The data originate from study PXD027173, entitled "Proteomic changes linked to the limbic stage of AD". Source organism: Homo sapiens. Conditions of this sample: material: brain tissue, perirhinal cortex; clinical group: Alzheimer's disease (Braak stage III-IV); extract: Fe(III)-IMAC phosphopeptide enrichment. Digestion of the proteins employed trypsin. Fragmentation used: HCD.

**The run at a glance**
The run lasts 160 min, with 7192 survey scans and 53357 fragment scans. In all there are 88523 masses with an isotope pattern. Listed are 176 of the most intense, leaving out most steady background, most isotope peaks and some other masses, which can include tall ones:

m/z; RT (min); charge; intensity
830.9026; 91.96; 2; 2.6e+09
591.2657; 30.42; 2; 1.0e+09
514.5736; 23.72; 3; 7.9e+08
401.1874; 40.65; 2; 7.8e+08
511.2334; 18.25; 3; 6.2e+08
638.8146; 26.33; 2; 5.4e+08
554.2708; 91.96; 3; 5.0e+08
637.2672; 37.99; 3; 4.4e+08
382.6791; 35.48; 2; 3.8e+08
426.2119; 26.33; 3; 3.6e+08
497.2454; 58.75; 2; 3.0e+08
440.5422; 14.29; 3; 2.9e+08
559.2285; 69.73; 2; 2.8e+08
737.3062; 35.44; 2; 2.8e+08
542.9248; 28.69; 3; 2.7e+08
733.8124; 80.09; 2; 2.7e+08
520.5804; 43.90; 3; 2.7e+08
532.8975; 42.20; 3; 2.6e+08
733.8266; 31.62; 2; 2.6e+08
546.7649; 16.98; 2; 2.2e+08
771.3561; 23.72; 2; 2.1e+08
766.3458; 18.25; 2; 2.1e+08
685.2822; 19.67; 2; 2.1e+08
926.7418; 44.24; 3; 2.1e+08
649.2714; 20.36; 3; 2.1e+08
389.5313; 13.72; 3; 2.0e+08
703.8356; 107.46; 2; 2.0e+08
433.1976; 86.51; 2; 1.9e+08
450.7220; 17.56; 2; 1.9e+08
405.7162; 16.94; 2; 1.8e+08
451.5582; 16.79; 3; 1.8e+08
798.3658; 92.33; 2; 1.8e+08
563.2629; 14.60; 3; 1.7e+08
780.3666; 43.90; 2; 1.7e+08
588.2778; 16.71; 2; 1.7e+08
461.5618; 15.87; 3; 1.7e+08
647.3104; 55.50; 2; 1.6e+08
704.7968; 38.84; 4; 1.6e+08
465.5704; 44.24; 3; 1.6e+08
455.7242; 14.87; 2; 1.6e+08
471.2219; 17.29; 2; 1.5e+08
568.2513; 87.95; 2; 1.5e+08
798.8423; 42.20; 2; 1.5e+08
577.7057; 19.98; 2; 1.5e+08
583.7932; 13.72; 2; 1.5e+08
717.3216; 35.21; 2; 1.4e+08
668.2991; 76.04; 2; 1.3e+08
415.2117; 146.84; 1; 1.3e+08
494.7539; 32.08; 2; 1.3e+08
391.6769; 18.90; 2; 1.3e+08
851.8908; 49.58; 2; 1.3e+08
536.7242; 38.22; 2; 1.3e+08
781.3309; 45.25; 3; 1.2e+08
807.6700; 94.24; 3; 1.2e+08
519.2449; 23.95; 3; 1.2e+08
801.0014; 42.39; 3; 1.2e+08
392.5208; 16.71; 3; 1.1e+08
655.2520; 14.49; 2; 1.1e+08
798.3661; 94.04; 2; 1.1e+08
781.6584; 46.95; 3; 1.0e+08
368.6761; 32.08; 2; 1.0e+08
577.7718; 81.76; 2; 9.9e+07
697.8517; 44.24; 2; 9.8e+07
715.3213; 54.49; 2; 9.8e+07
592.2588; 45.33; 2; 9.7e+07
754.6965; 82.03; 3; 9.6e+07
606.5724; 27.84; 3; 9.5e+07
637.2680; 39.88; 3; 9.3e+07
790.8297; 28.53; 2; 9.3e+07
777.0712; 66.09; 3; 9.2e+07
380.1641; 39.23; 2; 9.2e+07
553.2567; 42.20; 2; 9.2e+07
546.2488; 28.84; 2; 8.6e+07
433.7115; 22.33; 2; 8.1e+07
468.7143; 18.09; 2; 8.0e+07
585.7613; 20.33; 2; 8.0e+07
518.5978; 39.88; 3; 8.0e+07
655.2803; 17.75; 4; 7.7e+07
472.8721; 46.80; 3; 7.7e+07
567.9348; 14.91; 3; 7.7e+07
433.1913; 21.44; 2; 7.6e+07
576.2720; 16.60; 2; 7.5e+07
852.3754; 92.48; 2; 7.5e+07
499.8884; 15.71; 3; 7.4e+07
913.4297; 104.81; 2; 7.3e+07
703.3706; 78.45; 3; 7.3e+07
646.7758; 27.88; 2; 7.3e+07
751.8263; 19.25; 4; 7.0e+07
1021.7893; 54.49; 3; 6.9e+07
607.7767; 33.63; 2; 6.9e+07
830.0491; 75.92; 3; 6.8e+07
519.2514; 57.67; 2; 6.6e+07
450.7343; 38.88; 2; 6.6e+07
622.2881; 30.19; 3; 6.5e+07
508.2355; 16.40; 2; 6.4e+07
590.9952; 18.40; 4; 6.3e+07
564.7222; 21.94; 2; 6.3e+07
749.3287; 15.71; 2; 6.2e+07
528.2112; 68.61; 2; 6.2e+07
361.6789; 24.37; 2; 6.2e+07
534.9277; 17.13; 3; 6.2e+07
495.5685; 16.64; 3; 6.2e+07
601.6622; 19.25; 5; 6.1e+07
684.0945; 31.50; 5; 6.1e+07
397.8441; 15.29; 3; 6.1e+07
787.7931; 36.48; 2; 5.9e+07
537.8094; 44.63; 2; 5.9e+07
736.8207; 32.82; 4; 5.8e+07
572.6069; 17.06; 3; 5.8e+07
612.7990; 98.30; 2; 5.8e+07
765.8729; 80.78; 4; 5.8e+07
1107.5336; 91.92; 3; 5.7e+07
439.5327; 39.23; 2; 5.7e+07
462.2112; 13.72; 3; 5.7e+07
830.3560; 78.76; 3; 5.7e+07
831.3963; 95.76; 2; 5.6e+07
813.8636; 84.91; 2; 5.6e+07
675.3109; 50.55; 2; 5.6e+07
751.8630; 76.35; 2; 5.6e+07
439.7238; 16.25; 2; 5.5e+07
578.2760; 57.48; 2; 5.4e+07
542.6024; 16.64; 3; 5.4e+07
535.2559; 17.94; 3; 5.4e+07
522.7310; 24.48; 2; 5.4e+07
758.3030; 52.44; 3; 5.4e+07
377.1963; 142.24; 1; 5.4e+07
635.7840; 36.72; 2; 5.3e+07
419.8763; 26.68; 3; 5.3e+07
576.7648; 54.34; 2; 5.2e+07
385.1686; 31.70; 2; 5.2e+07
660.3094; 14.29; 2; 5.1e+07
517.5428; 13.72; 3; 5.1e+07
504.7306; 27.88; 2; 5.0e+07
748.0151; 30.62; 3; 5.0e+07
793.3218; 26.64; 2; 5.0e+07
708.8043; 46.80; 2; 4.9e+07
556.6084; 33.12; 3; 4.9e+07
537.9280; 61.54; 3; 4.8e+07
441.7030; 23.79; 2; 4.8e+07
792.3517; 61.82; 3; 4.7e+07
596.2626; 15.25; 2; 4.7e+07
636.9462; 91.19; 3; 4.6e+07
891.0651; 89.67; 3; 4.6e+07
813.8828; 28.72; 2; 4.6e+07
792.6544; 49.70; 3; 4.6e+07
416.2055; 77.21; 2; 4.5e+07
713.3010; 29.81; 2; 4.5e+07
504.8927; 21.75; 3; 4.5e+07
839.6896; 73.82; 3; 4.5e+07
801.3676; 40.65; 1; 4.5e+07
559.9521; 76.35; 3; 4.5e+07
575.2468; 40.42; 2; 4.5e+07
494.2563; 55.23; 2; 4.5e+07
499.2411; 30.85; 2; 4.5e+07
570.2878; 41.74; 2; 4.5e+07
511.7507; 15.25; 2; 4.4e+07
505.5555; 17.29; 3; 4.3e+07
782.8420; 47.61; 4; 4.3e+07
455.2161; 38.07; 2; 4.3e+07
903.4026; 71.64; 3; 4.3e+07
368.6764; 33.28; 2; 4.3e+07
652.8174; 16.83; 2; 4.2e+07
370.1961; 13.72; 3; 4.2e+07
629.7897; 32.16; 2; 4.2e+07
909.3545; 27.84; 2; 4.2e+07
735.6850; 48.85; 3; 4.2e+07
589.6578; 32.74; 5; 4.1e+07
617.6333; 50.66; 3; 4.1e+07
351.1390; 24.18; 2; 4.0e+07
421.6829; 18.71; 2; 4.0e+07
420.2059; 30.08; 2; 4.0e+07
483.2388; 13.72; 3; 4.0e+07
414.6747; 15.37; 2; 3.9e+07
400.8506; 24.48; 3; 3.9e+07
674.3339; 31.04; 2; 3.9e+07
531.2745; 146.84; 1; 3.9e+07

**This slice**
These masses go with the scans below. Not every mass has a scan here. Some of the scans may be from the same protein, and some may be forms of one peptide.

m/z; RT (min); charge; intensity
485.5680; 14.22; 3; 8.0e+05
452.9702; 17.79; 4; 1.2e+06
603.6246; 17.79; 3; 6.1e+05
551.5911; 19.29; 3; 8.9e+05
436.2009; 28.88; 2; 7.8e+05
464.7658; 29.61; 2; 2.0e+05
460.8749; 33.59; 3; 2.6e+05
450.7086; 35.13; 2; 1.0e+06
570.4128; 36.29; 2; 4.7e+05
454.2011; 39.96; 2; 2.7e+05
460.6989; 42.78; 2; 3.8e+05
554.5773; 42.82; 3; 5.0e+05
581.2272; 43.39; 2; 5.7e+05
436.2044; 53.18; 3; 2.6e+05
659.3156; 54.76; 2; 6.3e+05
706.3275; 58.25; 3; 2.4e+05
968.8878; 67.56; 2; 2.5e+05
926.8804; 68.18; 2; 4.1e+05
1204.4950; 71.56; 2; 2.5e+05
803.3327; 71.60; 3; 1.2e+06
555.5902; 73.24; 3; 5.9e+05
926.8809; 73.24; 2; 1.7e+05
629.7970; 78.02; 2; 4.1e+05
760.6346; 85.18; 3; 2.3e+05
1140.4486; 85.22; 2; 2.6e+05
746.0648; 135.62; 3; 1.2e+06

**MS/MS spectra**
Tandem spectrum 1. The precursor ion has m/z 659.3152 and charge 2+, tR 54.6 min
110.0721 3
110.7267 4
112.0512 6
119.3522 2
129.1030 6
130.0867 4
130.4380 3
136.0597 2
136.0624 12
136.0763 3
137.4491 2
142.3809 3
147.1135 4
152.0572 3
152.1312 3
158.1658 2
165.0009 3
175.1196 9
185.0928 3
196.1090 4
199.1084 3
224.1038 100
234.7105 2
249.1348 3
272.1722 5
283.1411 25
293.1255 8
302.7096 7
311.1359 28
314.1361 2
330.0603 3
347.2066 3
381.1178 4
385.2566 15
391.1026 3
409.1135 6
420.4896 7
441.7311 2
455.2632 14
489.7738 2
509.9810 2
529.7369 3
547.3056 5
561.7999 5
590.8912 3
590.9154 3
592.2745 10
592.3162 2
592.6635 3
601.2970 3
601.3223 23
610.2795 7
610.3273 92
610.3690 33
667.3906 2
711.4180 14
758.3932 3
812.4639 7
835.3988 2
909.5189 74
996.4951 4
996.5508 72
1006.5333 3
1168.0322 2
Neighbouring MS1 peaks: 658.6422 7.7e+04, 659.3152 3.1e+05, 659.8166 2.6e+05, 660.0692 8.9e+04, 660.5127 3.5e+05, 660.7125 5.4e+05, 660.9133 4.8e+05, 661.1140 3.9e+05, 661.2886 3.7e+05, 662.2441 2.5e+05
Peak labels: y1 +R 175.1196, y3 +PL 385.2566, y5 +PQ 610.3690, y6 +T 711.4180, y7 +T 812.4639, y8 +P 909.5189, y8++ 455.2632, y9 +S 996.5508, y10++ +P 547.3056, b4 409.1135, y6-H2O++ 347.2066, y9-H2O++ 489.7738, b3-H3PO4 224.1038, b4-H3PO4 311.1359, b4-H2O 391.1026, b7-H3PO4 610.2795, b9-H3PO4 835.3988, a4 381.1178, parent-H3PO4++ 610.3273, int. PS 185.0928, int. PT 199.1084
Best hit: S[+79.9663]GPSPTTPQPLR (confident)
Source protein: Centrosomal protein of 170 kDa protein B (CEP170B, Q9Y4F5)

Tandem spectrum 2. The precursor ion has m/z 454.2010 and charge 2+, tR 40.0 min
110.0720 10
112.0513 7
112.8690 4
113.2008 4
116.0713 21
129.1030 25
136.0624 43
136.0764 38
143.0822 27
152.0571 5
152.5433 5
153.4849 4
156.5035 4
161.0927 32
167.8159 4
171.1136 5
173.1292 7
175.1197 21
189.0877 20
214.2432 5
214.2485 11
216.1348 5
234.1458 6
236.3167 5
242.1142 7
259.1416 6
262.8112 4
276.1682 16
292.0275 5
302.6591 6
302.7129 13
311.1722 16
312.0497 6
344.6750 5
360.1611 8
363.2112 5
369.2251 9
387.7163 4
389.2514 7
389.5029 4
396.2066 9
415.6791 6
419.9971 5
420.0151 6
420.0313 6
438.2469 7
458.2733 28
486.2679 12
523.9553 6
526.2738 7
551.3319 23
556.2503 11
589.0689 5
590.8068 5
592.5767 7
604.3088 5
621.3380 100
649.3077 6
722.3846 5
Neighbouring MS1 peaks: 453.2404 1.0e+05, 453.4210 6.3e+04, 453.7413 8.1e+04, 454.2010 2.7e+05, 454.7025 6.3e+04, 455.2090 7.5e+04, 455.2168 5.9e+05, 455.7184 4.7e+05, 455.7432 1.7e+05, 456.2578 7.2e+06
Peak labels: y1 +R 175.1197, y2 +T 276.1682, y3 +L 389.2514, y4 +S[+79.9663] 556.2503, y5++ +Y 360.1611, b2 +ST 189.0877, y2-NH3 259.1416, y4-H3PO4 458.2733, y5-H3PO4 621.3380, y5-H3PO4++ 311.1722, y6-H3PO4 722.3846, a2 161.0927, imm(Y) 136.0764
Best hit: STYS[+79.9663]LTR (confident)
Source protein: Synaptotagmin-17 (SYT17, Q9BSW7)

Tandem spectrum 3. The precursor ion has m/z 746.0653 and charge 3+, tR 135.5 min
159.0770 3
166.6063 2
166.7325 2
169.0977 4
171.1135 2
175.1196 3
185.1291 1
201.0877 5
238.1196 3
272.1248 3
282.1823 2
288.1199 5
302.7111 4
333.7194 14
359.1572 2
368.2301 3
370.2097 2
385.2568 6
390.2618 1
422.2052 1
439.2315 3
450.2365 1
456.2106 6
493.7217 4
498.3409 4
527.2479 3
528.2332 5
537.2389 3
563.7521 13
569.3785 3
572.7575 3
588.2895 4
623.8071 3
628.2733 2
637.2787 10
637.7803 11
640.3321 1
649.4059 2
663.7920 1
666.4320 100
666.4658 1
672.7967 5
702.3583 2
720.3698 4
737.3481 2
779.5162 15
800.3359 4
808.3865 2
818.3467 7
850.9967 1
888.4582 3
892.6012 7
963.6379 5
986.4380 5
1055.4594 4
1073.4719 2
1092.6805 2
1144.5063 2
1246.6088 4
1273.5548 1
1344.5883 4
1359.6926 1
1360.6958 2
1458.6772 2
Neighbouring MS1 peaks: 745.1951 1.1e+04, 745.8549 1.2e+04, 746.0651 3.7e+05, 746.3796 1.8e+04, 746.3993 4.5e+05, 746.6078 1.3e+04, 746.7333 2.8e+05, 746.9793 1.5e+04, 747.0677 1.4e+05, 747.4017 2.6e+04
Peak labels: y1 +R 175.1196, y3 +PL 385.2568, y4 +L 498.3409, y5 +A 569.3785, y6 +P 666.4320, y6++ 333.7194, y7 +L 779.5162, y7++ 390.2618, y8 +L 892.6012, y9 +A 963.6379, y10 +E 1092.6805, b2 +VA 171.1135, b4 +AQ 370.2097, b8 818.3467, b10 +PA 986.4380, b11 +S 1073.4719, b12 +A 1144.5063, b13 +E 1273.5548, b14 +A 1344.5883, y3-NH3 368.2301, y6-NH3 649.4059, b5-H3PO4 439.2315, b8-H3PO4 720.3698, b8-H2O 800.3359, b10-H3PO4 888.4582, b11-H2O 1055.4594, b14-H3PO4 1246.6088, b15-H3PO4 1359.6926, int. AS 159.0770, int. PA 169.0977, int. AL 185.1291, int. AE 201.0877, int. AEA 272.1248, int. LPA 282.1823, int. SAE 288.1199, int. ASAE 359.1572, int. PPSPA 450.2365, int. PASAE 456.2106, int. PASAEA 527.2479
Best hit: VAAQS[+79.9663]PPSPASAEALLPALPLR (leaning) / VAAQSPPS[+79.9663]PASAEALLPALPLR (doubtful)
Source protein: Centrosomal protein of 170 kDa protein B (CEP170B, Q9Y4F5)

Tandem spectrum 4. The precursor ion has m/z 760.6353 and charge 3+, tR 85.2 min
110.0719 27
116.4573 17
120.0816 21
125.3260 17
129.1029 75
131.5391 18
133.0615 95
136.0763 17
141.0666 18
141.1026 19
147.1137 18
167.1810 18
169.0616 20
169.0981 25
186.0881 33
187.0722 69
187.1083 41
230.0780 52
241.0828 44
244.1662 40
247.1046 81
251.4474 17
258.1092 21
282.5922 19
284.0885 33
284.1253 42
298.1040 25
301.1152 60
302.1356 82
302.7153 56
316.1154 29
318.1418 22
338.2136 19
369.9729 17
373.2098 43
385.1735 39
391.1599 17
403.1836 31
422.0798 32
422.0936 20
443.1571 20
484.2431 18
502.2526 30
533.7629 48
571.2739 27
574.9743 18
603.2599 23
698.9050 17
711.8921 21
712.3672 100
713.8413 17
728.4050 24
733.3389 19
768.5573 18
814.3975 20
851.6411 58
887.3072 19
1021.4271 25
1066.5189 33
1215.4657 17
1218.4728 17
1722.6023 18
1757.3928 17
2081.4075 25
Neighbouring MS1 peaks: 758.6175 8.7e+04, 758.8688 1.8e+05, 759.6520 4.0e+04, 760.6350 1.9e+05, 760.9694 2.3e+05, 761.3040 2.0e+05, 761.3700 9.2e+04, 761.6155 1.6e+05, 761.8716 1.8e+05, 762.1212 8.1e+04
Peak labels: y1 +N 133.0615, y2 +N 247.1046, y3 +A 318.1418, b2 +VS 187.1083, b3 +D 302.1356, b5 +VT 502.2526, b8 +SSG 733.3389, y2-NH3 230.0780, y3-NH3 301.1152, b2-H2O 169.0981, b3-H2O 284.1253, b5-H2O 484.2431, b6-H2O 571.2739, b9-H2O 814.3975, int. GEA 258.1092, int. EEG-H2O 298.1040, int. EEG 316.1154, int. SDVT 403.1836, imm(F) 120.0816
Best hit: VSDVTSSGVQS[+79.9663]FDEEEGEANN (fairly confident)
Source protein: Protein FAM131B (FAM131B, Q86XD5)

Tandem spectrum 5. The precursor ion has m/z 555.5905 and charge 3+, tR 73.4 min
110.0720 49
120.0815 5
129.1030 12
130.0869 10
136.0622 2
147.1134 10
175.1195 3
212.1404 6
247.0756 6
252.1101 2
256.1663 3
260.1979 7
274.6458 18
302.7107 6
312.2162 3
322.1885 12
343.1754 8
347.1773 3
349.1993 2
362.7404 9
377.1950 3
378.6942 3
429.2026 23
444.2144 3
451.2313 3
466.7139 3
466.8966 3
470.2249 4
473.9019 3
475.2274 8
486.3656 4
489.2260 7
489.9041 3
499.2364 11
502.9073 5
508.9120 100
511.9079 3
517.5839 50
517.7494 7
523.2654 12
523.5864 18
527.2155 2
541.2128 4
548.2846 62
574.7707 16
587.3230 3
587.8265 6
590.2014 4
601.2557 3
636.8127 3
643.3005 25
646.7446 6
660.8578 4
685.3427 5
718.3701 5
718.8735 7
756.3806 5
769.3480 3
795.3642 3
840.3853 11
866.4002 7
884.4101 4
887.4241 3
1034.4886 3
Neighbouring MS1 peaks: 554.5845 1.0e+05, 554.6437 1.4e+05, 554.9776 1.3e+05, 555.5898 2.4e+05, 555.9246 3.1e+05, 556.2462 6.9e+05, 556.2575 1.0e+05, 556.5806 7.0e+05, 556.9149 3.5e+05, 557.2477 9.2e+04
Peak labels: y1 +K 147.1134, y2 +L 260.1979, y4 +LI 486.3656, y5++ +H 312.2162, y6++ +T 362.7404, y12+++ 511.9079, b2 +MD 247.0756, b9++ 590.2014, b10++ +L 646.7446, y1-H2O 129.1030, y1-NH3 130.0869, y10-H3PO4++ 587.3230, y11-H3PO4++ 660.8578, y12-H3PO4++ 718.3701, b9-H3PO4++ 541.2128, imm(H) 110.0720, imm(F) 120.0815, y12-H3PO4++ isotope 718.8735
Best hit: MDFHS[+79.9663]QDTHLILK (fairly confident) / MDFHSQDT[+79.9663]HLILK (doubtful)
Source protein: Centrosomal protein of 170 kDa protein B (CEP170B, Q9Y4F5)

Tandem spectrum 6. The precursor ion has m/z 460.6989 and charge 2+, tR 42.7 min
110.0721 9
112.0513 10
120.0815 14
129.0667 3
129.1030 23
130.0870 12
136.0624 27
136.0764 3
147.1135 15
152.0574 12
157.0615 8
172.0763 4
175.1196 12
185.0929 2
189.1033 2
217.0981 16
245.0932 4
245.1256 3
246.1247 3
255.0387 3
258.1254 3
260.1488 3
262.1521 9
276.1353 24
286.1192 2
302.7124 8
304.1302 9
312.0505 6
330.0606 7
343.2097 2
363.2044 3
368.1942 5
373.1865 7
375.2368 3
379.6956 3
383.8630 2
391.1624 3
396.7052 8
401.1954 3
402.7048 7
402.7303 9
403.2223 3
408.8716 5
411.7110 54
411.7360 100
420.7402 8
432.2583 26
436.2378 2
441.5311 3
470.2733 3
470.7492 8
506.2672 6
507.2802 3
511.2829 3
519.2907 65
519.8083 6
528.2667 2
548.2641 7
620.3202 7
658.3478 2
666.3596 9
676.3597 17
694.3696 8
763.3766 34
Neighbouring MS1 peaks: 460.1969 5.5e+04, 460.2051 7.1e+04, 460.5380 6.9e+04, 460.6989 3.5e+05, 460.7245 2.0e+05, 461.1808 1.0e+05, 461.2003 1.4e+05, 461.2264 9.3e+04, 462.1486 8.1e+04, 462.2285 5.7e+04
Peak labels: y1 +R 175.1196, y2 +S 262.1521, y3 +I 375.2368, y4 +G 432.2583, y5 +S 519.2907, y5++ 260.1488, y6 +F 666.3596, b2 +SS[+79.9663] 255.0387, y2-NH3 245.1256, y7-H3PO4++ 368.1942, b2-H3PO4 157.0615, b3-H3PO4 304.1302, b4-H3PO4 391.1624, parent-H3PO4++ 411.7110, imm(F) 120.0815
Best hit: SS[+79.9663]FSGISR (leaning) / S[+79.9663]SFSGISR (doubtful)
Source protein: Protein FAM131B (FAM131B, Q86XD5)

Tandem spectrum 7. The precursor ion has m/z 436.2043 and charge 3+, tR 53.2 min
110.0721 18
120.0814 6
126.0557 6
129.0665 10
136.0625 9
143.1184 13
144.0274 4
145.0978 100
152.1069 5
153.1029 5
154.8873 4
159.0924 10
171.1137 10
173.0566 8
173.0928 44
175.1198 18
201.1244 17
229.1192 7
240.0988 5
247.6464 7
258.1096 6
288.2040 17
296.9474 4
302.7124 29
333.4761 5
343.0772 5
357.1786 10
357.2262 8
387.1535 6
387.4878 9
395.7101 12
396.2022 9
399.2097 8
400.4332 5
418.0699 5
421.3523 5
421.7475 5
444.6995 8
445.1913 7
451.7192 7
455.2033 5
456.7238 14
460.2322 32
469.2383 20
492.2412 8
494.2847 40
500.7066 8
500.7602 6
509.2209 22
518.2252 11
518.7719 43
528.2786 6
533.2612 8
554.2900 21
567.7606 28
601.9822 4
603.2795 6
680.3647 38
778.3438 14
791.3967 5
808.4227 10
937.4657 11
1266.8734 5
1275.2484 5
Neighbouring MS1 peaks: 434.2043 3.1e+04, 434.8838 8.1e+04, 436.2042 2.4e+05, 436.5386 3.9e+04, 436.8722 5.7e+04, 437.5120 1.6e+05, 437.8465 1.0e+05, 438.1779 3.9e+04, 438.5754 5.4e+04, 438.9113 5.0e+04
Peak labels: y1 +R 175.1198, y2 +L 288.2040, y3 +S[+79.9663] 455.2033, y5 +WH 778.3438, y7++ +EQ 518.2252, y8++ +V 567.7606, y9++ +A 603.2795, b2 +TA 173.0928, y3-H3PO4 357.2262, y4-H3PO4 494.2847, y4-H3PO4++ 247.6464, y5-H3PO4 680.3647, y6-H3PO4 808.4227, y6-H2O++ 444.6995, y6-NH3++ 445.1913, y7-H3PO4 937.4657, y7-H3PO4++ 469.2383, y7-H2O++ 509.2209, y8-H3PO4++ 518.7719, y9-H3PO4++ 554.2900, a2 145.0978, int. AV-CO 143.1184, int. AV 171.1137, int. VE-CO 201.1244, int. VE 229.1192, int. EQ-H2O 240.0988, int. EQ 258.1096, int. VEQ 357.1786, imm(H) 110.0721, imm(W) 159.0924
Best hit: TAVEQWHS[+79.9663]LR (confident)
Source protein: Synaptotagmin-17 (SYT17, Q9BSW7)

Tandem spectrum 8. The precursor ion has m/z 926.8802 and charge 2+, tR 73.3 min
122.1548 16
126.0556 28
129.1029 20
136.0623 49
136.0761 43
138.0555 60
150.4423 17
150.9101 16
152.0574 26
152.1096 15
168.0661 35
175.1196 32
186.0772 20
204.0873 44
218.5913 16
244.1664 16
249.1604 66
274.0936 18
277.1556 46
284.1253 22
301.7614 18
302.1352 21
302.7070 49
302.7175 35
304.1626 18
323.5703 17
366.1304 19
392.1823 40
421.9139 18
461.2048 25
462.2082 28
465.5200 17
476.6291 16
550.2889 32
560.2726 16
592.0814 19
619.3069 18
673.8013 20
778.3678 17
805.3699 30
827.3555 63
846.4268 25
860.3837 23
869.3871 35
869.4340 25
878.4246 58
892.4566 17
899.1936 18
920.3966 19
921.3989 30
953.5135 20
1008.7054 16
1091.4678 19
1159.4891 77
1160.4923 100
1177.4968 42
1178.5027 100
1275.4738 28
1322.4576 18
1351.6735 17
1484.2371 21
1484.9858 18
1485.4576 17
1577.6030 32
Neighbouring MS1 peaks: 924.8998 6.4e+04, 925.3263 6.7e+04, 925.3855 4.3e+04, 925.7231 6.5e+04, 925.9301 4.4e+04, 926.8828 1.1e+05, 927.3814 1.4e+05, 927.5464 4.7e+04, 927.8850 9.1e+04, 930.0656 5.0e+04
Peak labels: y1 +R 175.1196, y2 +E 304.1626, y5 +DSL 619.3069, y7 +GE 805.3699, y8 +D 920.3966, y11 +SS[+79.9663]T 1275.4738, b2 +LY 277.1556, b3 +D 392.1823, y11-H3PO4 1177.4968, b4-H2O 461.2048, b5-H2O 560.2726, a2 249.1604, int. DSV-H2O 284.1253, int. DSV 302.1352, int. YDS 366.1304, imm(Y) 136.0761
Best hit: LYDSVSS[+79.9663]TDGEDSLER (tentative) / LYDSVS[+79.9663]STDGEDSLER (doubtful) / LYDSVSST[+79.9663]DGEDSLER (doubtful)
Source protein: Neurabin-1 (PPP1R9A, Q9ULJ8)

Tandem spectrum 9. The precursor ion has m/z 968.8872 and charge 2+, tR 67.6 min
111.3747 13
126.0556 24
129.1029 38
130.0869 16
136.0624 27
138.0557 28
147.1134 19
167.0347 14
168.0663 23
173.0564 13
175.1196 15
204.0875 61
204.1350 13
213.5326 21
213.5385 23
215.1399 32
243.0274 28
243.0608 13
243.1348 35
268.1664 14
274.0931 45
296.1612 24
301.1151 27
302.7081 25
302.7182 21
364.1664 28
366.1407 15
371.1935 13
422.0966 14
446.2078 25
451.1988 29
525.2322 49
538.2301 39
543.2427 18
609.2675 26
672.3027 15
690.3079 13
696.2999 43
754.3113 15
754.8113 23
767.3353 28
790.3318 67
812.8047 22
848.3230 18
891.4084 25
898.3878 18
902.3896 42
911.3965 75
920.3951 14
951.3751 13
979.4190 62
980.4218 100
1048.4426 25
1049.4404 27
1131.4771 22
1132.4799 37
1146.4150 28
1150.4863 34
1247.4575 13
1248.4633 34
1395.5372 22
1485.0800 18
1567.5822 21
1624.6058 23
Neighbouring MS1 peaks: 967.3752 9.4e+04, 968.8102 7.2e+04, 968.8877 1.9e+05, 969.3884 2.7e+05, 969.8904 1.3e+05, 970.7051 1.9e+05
Peak labels: y1 +K 147.1134, y2 +G 204.1350, y3 +C[+57.0215] 364.1664, y4 +S 451.1988, y5 +S 538.2301, y6 +A 609.2675, y7 +S 696.2999, y8 +A 767.3353, y10 +PD 979.4190, y11 +S[+79.9663] 1146.4150, y12 +T 1247.4575, b2 +EL 243.1348, b4 +AG 371.1935, b6 +GD 543.2427, b7 +F 690.3079, y1-H2O 129.1029, y1-NH3 130.0869, y11-H3PO4 1048.4426, b3-H2O 296.1612, b6-H2O 525.2322, b7-H2O 672.3027, a2 215.1399, int. AGGD 301.1151, y11-H3PO4 isotope 1049.4404
Best hit: ELAGGDFTS[+79.9663]PDASASSC[+57.0215]GK (confident)
Source protein: Neurabin-1 (PPP1R9A, Q9ULJ8)

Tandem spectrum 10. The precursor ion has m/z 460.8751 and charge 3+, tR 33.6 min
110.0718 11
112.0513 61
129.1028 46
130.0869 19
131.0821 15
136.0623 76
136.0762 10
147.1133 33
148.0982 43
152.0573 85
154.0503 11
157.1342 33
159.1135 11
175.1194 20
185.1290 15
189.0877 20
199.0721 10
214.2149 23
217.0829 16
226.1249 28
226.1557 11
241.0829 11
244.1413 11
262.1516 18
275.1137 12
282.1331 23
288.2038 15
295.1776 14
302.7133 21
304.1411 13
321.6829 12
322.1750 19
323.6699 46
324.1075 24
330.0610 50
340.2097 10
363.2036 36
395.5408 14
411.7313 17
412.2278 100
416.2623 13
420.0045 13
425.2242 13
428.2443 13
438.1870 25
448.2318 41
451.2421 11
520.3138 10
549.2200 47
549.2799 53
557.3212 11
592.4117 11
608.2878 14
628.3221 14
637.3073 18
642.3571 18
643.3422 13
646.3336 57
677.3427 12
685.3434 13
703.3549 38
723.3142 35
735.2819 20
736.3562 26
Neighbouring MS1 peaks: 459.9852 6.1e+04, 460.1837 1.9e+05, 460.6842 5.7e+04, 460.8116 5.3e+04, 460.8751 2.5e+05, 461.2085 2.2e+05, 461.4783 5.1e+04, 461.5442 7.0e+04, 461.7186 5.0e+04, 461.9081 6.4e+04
Peak labels: y1 +R 175.1194, y2 +S 262.1516, y3 +W 448.2318, y4 +T 549.2799, y5 +P 646.3336, y5++ 323.6699, y6 +G 703.3549, b2 +RS[+79.9663] 324.1075, b4 +PQ 549.2200, b4++ 275.1137, b6 +EG 735.2819, y2-H2O 244.1413, y5-H2O 628.3221, y6-H2O 685.3434, b4-H3PO4 451.2421, b4-H3PO4++ 226.1249, b6-H3PO4 637.3073
Best hit: RS[+79.9663]PQEGPTWSR (confident)
Source protein: Centrosomal protein of 170 kDa protein B (CEP170B, Q9Y4F5)

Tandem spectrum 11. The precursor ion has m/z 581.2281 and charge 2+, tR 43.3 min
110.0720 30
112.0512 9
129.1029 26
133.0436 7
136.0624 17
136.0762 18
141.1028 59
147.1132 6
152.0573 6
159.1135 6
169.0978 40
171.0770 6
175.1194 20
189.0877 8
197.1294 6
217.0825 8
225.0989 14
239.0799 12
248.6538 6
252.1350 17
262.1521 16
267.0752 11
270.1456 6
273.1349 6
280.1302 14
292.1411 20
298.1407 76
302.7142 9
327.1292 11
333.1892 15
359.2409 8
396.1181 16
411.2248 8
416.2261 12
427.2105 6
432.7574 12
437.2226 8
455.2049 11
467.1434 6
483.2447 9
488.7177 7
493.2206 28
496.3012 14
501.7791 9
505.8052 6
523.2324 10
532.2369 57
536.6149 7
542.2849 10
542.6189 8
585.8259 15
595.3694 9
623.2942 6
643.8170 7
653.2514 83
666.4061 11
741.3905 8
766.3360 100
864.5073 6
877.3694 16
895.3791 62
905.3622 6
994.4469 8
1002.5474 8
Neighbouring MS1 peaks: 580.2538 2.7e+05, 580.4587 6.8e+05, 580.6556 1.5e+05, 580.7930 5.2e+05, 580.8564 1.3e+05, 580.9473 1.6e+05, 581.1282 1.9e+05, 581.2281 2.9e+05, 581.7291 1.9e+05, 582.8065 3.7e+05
Peak labels: y1 +R 175.1194, y2 +S 262.1521, y3 +A 333.1892, y4 +C[+57.0215] 493.2206, y5 +C[+57.0215] 653.2514, y5++ 327.1292, y6 +L 766.3360, y7 +E 895.3791, y8 +V 994.4469, b2 +S[+79.9663]V 267.0752, b3 +E 396.1181, y7-H2O 877.3694, y8-H2O++ 488.7177, b2-H3PO4 169.0978, b3-H3PO4 298.1407, b4-H3PO4 411.2248, a2 239.0799, parent-H3PO4++ 532.2369, imm(C(cam)) 133.0436
Best hit: S[+79.9663]VELC[+57.0215]C[+57.0215]ASR (confident)
Source protein: Centrosomal protein of 170 kDa protein B (CEP170B, Q9Y4F5)

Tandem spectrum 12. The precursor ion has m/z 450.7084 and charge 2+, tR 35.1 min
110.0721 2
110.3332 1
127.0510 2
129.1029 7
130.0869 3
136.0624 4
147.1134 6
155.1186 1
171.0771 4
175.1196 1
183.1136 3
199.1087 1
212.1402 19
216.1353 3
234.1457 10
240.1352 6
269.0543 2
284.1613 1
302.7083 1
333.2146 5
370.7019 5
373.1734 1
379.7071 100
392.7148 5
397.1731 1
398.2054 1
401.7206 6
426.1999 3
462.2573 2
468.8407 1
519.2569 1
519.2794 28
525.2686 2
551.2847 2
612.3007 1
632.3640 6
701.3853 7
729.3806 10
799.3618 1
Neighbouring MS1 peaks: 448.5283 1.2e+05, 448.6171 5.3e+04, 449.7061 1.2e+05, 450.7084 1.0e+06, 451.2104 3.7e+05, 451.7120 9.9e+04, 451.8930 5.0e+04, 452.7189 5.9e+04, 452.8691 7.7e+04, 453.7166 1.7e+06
Peak labels: y1 +K 147.1134, y2 +S 234.1457, y3 +V 333.2146, y4 +E 462.2573, y5 +G 519.2794, y6 +L 632.3640, y7 +S[+79.9663] 799.3618, b2 +TS[+79.9663] 269.0543, y1-H2O 129.1029, y1-NH3 130.0869, y2-H2O 216.1353, y7-H3PO4 701.3853, b2-H3PO4 171.0771, b3-H3PO4 284.1613, parent-H3PO4++ 401.7206, int. GEVS 373.1734
Best hit: TS[+79.9663]LGEVSK (fairly confident)
Source protein: Neurabin-1 (PPP1R9A, Q9ULJ8)

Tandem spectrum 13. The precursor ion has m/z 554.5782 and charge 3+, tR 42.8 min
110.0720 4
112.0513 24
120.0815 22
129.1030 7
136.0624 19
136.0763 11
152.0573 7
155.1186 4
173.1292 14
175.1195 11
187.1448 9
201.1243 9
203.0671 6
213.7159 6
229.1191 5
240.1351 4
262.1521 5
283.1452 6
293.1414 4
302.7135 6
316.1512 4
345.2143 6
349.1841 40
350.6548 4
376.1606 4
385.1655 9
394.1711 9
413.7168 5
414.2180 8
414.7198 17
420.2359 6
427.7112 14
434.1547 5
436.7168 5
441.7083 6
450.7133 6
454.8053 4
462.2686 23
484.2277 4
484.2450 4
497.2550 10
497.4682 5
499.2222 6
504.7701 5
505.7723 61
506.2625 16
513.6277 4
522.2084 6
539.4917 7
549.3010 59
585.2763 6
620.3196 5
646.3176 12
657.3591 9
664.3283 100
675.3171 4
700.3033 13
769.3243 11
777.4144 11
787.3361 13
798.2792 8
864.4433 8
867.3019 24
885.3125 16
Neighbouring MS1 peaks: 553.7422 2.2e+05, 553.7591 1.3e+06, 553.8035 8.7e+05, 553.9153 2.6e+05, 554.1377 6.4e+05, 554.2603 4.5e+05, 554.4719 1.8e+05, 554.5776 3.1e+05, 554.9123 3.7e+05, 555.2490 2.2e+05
Peak labels: y1 +R 175.1195, y2 +S 262.1521, y3 +S 349.1841, y4 +L 462.2686, y5 +S 549.3010, y6 +D 664.3283, y7 +L 777.4144, y8 +S 864.4433, b7 798.2792, b8 +S 885.3125, y6-H2O 646.3176, b5-H3PO4 484.2277, b6-H3PO4 585.2763, b6-H3PO4++ 293.1414, b7-H3PO4 700.3033, b7-H3PO4++ 350.6548, b8-H3PO4 787.3361, b8-H2O 867.3019, b8-H3PO4++ 394.1711, b8-H2O++ 434.1547, b9-H3PO4++ 450.7133, int. SL-CO 173.1292, int. SL 201.1243, int. DS 203.0671, int. LD 229.1191, int. DSL 316.1512
Best hit: SNRGS[+79.9663]TDSLDSLSSR (tentative) / S[+79.9663]NRGSTDSLDSLSSR (doubtful) / SNRGST[+79.9663]DSLDSLSSR (doubtful)
Source protein: Neurabin-1 (PPP1R9A, Q9ULJ8)

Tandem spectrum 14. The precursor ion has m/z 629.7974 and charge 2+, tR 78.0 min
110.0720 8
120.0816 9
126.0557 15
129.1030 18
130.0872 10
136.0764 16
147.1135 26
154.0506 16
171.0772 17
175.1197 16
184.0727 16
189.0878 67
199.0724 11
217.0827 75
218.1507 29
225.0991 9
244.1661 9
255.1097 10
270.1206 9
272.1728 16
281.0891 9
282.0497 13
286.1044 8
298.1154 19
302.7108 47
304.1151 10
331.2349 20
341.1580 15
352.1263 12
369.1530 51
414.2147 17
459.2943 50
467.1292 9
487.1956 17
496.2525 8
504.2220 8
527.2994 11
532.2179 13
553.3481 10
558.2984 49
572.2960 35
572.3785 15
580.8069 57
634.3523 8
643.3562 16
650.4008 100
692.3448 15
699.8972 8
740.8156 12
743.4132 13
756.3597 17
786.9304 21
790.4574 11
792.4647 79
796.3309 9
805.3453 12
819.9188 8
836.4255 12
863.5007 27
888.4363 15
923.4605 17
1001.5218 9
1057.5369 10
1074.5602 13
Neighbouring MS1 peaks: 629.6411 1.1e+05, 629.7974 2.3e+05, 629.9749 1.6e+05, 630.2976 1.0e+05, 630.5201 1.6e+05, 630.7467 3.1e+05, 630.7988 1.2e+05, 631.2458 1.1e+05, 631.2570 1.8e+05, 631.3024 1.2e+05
Peak labels: y1 +K 147.1135, y2 +A 218.1507, y3 +L 331.2349, y5 +GA 459.2943, y6 +I 572.3785, y8 +YG 792.4647, y9 +A 863.5007, b2 +NS[+79.9663] 282.0497, b4 +NA 467.1292, y1-H2O 129.1030, y1-NH3 130.0872, b2-H3PO4 184.0727, b3-H3PO4 298.1154, b4-H3PO4 369.1530, b5-H3PO4 532.2179, parent-H3PO4++ 580.8069, imm(Y) 136.0764
Best hit: NS[+79.9663]NAYGIGALAK (confident)
Source protein: Protein FAM131B (FAM131B, Q86XD5)

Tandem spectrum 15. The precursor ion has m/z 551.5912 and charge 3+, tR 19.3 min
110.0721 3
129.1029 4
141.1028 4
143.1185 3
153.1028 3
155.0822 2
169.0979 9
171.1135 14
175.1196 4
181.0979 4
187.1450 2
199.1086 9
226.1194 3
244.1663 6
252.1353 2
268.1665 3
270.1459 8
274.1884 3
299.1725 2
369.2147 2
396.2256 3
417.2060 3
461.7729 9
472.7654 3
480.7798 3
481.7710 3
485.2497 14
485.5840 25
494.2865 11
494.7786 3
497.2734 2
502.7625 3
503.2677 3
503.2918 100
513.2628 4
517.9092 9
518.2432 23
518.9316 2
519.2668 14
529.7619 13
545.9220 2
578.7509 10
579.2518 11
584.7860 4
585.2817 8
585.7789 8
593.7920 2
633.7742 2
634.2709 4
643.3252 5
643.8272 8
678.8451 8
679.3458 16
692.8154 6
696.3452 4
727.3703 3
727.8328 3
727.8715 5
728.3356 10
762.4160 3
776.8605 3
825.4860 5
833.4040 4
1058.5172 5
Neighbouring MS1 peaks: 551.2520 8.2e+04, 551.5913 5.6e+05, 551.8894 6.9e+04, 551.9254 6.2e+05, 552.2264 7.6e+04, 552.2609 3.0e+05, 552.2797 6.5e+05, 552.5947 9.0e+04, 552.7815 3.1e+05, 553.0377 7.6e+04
Peak labels: y1 +R 175.1196, y2 +V 274.1884, y9++ 578.7509, y12++ +AVQ 727.8328, y13+++ +P 517.9092, b2 +TP 199.1086, b3 +A 270.1459, b4 +V 369.2147, b5 +Q 497.2734, y6-H3PO4 696.3452, y7-H3PO4 833.4040, y7-H3PO4++ 417.2060, y9-H3PO4 1058.5172, y9-H3PO4++ 529.7619, y10-H3PO4++ 593.7920, y10-H2O++ 633.7742, y10-NH3++ 634.2709, y11-H3PO4++ 643.3252, y12-H3PO4++ 678.8451, y13-H3PO4++ 727.3703, b2-H2O 181.0979, b3-H2O 252.1353, a2 171.1135, parent-H3PO4+++ 518.9316, int. PAV 268.1665, int. AVQ 299.1725, int. PAVQ 396.2256, imm(H) 110.0721, y9++ isotope 579.2518, y11-H3PO4++ isotope 643.8272
Best hit: TPAVQPQHS[+79.9663]HESVR (tentative) / TPAVQPQHSHES[+79.9663]VR (tentative)
Source protein: Protein FAM131B (FAM131B, Q86XD5)

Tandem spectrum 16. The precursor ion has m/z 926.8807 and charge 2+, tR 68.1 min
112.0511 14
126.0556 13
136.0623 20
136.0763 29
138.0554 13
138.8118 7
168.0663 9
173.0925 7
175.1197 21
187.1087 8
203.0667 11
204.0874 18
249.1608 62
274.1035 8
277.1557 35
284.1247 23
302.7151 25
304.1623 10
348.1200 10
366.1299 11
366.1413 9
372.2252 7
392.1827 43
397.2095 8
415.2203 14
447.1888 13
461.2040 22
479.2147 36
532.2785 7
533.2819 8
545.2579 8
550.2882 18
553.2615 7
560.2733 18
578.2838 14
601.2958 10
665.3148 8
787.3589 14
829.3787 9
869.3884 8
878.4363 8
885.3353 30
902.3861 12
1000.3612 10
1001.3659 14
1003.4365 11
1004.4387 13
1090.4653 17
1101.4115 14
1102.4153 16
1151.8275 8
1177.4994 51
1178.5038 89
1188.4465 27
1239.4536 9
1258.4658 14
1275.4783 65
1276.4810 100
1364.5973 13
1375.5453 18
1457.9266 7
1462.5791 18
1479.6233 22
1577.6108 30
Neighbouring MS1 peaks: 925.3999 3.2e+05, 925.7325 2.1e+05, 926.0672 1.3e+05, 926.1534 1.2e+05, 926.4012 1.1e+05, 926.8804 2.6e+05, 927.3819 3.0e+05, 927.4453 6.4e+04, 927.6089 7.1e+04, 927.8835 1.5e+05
Peak labels: y1 +R 175.1197, y2 +E 304.1623, y7 885.3353, y8 +D 1000.3612, y9 +T 1101.4115, y10 +S 1188.4465, y11 +S 1275.4783, b2 +LY 277.1557, b3 +D 392.1827, b4 +S 479.2147, b5 +V 578.2838, b6 +S 665.3148, y5-H3PO4 601.2958, y7-H3PO4 787.3589, y8-H3PO4 902.3861, y9-H3PO4 1003.4365, y10-H3PO4 1090.4653, y11-H3PO4 1177.4994, b4-H2O 461.2040, b5-H2O 560.2733, a2 249.1608, a5 550.2882, int. SV 187.1087, int. DS 203.0667, int. TDG 274.1035, int. YDS-H2O 348.1200, int. YDS 366.1299, imm(Y) 136.0763, y9-H3PO4 isotope 1004.4387, y9 isotope 1102.4153, y11 isotope 1276.4810
Best hit: LYDSVSSTDGEDS[+79.9663]LER (confident)
Source protein: Neurabin-1 (PPP1R9A, Q9ULJ8)

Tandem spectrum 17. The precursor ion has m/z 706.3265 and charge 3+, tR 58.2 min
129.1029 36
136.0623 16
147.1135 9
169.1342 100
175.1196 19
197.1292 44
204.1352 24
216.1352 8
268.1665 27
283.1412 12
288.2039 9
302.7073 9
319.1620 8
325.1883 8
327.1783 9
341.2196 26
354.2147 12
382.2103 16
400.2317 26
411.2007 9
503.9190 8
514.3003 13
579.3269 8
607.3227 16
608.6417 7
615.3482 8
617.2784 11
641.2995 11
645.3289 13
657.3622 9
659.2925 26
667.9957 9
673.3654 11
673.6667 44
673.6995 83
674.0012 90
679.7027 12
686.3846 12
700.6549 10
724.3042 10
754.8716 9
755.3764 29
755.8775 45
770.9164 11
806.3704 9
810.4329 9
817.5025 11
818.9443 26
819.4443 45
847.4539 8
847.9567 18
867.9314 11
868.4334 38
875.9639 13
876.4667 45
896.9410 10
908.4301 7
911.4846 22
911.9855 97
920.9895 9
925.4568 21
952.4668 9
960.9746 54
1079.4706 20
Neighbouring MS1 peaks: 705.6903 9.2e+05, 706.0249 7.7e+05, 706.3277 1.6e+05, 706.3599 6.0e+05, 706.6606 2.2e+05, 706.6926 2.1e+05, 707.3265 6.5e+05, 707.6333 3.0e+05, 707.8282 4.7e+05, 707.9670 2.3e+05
Peak labels: y1 +K 147.1135, y2 +G 204.1352, y3 +D 319.1620, y7 806.3704, y10 +GDT 1079.4706, b6 724.3042, y1-H2O 129.1029, b3-H3PO4 327.1783, b17-H3PO4++ 908.4301, parent-H3PO4+++ 673.6667, parent-NH3+++ 700.6549, parent-H3PO4+++ isotope 674.0012
Best hit: RTS[+79.9663]LGEVSKGDTMENLDGK (tentative) / RT[+79.9663]SLGEVSKGDTMENLDGK (doubtful) / RTSLGEVS[+79.9663]KGDTMENLDGK (doubtful)
Source protein: Neurabin-1 (PPP1R9A, Q9ULJ8)

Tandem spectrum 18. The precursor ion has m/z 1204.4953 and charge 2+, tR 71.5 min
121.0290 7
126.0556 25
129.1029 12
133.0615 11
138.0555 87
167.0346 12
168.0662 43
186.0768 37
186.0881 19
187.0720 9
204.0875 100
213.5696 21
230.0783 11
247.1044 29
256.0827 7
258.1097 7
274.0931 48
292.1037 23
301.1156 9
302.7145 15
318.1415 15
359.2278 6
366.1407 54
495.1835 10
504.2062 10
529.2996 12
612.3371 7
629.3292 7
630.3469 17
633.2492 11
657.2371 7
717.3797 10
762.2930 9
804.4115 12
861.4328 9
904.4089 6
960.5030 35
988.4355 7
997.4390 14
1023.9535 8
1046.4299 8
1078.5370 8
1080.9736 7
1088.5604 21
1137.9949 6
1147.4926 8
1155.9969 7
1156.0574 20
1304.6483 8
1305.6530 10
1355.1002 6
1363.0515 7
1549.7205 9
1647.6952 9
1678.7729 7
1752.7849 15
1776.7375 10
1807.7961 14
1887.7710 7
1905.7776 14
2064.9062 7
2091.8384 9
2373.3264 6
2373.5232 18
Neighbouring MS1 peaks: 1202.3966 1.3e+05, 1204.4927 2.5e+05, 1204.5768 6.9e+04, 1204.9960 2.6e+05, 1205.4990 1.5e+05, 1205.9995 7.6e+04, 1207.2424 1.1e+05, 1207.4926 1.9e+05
Compared with scan 4, the neutral mass is about 128.09 Da heavier. Recurring here: scan 4's y1, y2 and y3. Shifted by that mass: scan 4's b5 to 630.3469 (b6 here), b8 to 861.4328 (b9 here).
Peak labels: y1 +N 133.0615, y2 +N 247.1044, y3 +A 318.1415, y5 +GE 504.2062, y6 +E 633.2492, y7 +E 762.2930, b5 529.2996, b6 +T 630.3469, b7 +S 717.3797, b8 +S 804.4115, b9 +G 861.4328, b10 +V 960.5030, b11 +Q 1088.5604, y2-NH3 230.0783, y3-NH3 301.1156, b6-H2O 612.3371, b13-H3PO4 1304.6483, b17-NH3 1887.7710, int. GEA 258.1097, b13-H3PO4 isotope 1305.6530
Best hit: KVSDVTSSGVQS[+79.9663]FDEEEGEANN (confident)
Source protein: Protein FAM131B (FAM131B, Q86XD5)

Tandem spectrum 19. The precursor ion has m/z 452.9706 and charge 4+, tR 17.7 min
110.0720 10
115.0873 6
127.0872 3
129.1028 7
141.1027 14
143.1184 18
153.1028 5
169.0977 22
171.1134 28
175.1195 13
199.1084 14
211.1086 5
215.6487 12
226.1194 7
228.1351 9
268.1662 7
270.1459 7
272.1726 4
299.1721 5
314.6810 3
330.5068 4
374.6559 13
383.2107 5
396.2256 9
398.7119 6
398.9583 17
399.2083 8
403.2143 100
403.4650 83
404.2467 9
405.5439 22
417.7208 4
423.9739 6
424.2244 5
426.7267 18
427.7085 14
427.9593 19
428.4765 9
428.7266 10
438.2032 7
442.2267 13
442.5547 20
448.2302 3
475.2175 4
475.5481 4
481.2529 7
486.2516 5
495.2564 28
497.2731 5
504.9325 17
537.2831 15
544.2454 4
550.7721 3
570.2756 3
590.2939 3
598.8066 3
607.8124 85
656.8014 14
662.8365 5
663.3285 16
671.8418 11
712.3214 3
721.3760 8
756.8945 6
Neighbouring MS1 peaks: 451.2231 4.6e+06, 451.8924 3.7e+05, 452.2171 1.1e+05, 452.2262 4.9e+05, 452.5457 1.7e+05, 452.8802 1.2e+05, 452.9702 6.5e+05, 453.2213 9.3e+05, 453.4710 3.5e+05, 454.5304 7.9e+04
Peak labels: y1 +R 175.1195, y3++ +VR 215.6487, y8++ 544.2454, y10++ +PQ 656.8014, y10+++ 438.2032, y14++++ 427.7085, b2 +TP 199.1084, b3 +A 270.1459, b5 +VQ 497.2731, y5-H3PO4++ 314.6810, y6-H3PO4++ 383.2107, y7-H3PO4++ 426.7267, y8-H3PO4++ 495.2564, y10-H3PO4++ 607.8124, y11-H3PO4++ 671.8418, y11-NH3++ 712.3214, y12-H3PO4++ 721.3760, y13-H3PO4++ 756.8945, a2 171.1134, parent-H3PO4++++ 428.4765, int. PAV 268.1662, int. AVQ 299.1721, int. PAVQ 396.2256, imm(H) 110.0720, y14++++ isotope 427.9593, parent-H3PO4++++ isotope 428.7266
Best hit: TPAVQPQHSHES[+79.9663]VRR (fairly confident)
Source protein: Protein FAM131B (FAM131B, Q86XD5)

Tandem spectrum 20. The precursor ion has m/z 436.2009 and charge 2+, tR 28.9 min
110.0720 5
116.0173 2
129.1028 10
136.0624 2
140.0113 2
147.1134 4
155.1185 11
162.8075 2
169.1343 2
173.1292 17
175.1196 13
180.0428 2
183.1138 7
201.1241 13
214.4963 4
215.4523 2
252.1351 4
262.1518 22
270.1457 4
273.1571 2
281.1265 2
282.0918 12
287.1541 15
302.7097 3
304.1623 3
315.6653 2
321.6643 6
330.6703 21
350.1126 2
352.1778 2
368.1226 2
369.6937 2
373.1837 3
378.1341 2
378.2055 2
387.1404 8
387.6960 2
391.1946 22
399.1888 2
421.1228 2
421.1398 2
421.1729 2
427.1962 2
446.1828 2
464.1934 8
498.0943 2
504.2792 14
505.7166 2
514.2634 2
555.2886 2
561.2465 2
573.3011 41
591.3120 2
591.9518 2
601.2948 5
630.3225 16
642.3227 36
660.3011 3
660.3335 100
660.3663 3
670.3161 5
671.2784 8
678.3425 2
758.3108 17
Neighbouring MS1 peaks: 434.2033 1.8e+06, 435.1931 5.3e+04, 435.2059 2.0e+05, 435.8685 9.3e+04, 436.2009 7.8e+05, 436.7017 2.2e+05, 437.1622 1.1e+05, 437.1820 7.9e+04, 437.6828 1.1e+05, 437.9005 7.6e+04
Peak labels: y1 +R 175.1196, y2 +S 262.1518, y3 +E 391.1946, y4 +L 504.2792, y5 +S[+79.9663] 671.2784, y6 +S 758.3108, b2 +IS 201.1241, b3 +S[+79.9663] 368.1226, y3-H2O 373.1837, y5-H3PO4 573.3011, y5-H3PO4++ 287.1541, y6-H3PO4 660.3335, y6-H3PO4++ 330.6703, b2-H2O 183.1138, b3-H3PO4 270.1457, b3-H2O 350.1126, a2 173.1292, parent-H2O++ 427.1962
Best hit: ISS[+79.9663]LESR (confident)
Source protein: Synaptotagmin-17 (SYT17, Q9BSW7)

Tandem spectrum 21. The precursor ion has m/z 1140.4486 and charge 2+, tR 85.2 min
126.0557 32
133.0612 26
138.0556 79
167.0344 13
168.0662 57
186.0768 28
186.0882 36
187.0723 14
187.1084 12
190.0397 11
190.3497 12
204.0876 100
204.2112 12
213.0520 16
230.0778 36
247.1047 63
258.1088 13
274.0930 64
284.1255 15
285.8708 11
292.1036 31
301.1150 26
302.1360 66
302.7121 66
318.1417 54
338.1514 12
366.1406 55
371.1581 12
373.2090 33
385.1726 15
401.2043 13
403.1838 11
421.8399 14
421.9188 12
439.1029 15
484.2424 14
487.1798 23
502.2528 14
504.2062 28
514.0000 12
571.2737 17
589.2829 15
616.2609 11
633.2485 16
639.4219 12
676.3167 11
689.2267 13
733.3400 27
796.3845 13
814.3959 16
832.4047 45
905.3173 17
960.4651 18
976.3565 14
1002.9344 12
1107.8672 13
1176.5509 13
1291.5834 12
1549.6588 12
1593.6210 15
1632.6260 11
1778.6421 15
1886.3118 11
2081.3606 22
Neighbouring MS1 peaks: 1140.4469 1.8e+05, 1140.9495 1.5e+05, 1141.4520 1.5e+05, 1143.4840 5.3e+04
The same neutral mass as scan 4, at another charge and at about the same time. Recurring here: that scan's b2, b3, b5, b8, y1, y2 and y3.
Peak labels: y1 +N 133.0612, y2 +N 247.1047, y3 +A 318.1417, y5 +GE 504.2062, y6 +E 633.2485, y16 1778.6421, b2 +VS 187.1084, b3 +D 302.1360, b4 +V 401.2043, b5 +T 502.2528, b6 +S 589.2829, b7 +S 676.3167, b8 +G 733.3400, b9 +V 832.4047, b10 +Q 960.4651, y2-NH3 230.0778, y3-NH3 301.1150, y5-NH3 487.1798, y15-H3PO4 1593.6210, b3-H2O 284.1255, b5-H2O 484.2424, b6-H2O 571.2737, b9-H2O 814.3959, b12-H3PO4 1176.5509, b13-H3PO4 1291.5834, b15-H3PO4 1549.6588, a4 373.2090, int. GEA 258.1088, int. SDVT 403.1838
Best hit: VSDVTSSGVQS[+79.9663]FDEEEGEANN (confident)
Source protein: Protein FAM131B (FAM131B, Q86XD5)

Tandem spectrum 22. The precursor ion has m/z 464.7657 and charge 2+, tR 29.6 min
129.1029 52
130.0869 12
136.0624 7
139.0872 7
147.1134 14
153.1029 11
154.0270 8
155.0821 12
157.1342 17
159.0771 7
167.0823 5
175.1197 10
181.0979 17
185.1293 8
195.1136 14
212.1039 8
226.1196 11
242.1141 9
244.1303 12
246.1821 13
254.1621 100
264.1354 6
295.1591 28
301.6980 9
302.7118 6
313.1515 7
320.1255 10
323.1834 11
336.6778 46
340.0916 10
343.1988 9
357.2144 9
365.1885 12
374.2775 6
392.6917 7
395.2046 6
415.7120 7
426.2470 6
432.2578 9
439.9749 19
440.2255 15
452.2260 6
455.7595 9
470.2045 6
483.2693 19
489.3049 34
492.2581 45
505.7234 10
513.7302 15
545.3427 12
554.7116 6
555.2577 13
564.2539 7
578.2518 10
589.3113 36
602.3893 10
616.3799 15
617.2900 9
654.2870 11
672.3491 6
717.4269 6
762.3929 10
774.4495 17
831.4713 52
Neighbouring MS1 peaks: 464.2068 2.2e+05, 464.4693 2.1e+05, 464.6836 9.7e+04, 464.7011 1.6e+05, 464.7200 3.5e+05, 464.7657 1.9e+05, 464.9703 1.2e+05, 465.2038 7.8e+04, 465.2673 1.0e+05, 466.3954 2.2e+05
Peak labels: y1 +R 175.1197, y4 +VSA 432.2578, y5 +L 545.3427, y6 +A 616.3799, y7 +T 717.4269, y8 +G 774.4495, y9 +G 831.4713, b2 +PG 155.0821, b3 +G 212.1039, b4 +T 313.1515, parent-H2O++ 455.7595
Best hit: PGGTALVSAR (confident)
Source protein: Centrosomal protein of 170 kDa protein B (CEP170B, Q9Y4F5)

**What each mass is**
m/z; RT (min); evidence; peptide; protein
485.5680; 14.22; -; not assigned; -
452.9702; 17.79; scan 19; TPAVQPQHSHES[+79.9663]VRR; FAM131B
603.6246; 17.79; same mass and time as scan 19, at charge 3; TPAVQPQHSHES[+79.9663]VRR; FAM131B
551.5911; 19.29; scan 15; TPAVQPQHS[+79.9663]HESVR (site uncertain); FAM131B
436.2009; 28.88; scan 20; ISS[+79.9663]LESR; SYT17
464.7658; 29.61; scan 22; PGGTALVSAR; CEP170B
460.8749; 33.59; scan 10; RS[+79.9663]PQEGPTWSR; CEP170B
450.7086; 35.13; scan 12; TS[+79.9663]LGEVSK; PPP1R9A
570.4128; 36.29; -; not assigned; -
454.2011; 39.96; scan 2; STYS[+79.9663]LTR; SYT17
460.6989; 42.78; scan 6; SS[+79.9663]FSGISR (site uncertain); FAM131B
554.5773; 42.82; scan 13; SNRGS[+79.9663]TDSLDSLSSR (site uncertain); PPP1R9A
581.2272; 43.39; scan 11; S[+79.9663]VELC[+57.0215]C[+57.0215]ASR; CEP170B
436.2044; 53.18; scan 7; TAVEQWHS[+79.9663]LR; SYT17
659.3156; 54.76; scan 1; S[+79.9663]GPSPTTPQPLR; CEP170B
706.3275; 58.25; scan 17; RTS[+79.9663]LGEVSKGDTMENLDGK (site uncertain); PPP1R9A
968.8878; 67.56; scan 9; ELAGGDFTS[+79.9663]PDASASSC[+57.0215]GK; PPP1R9A
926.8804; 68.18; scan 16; LYDSVSSTDGEDS[+79.9663]LER; PPP1R9A
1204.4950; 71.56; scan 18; KVSDVTSSGVQS[+79.9663]FDEEEGEANN; FAM131B
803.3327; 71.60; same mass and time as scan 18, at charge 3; KVSDVTSSGVQS[+79.9663]FDEEEGEANN; FAM131B
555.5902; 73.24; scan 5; MDFHS[+79.9663]QDTHLILK (site uncertain); CEP170B
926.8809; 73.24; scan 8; LYDSVSS[+79.9663]TDGEDSLER (site uncertain); PPP1R9A
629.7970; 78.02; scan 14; NS[+79.9663]NAYGIGALAK; FAM131B
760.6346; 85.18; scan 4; VSDVTSSGVQS[+79.9663]FDEEEGEANN; FAM131B
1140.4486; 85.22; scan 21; VSDVTSSGVQS[+79.9663]FDEEEGEANN; FAM131B
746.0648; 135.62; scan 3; VAAQS[+79.9663]PPSPASAEALLPALPLR (site uncertain); CEP170B

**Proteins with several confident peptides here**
- Scans 1, 3, 5, 10, 11 and 22: 6 peptides of Centrosomal protein of 170 kDa protein B (CEP170B, Q9Y4F5). These scans cover residues 771-781, 903-915, 969-980, 995-1004, 1199-1207 and 1541-1562 of its 1589 residues.
- Scans 2, 7 and 20: 3 peptides of Synaptotagmin-17 (SYT17, Q9BSW7). These scans cover residues 101-107, 109-115 and 449-458 of its 474 residues.
- Scans 4, 6, 14, 15, 18, 19 and 21: 6 peptides of Protein FAM131B (FAM131B, Q86XD5). These scans cover residues 46-65, 94-108 and 311-332 of its 332 residues.
- Scans 8, 9, 12, 13, 16 and 17: 5 peptides of Neurabin-1 (PPP1R9A, Q9ULJ8). These scans cover residues 180-194, 363-381, 838-856 and 903-918 of its 1098 residues.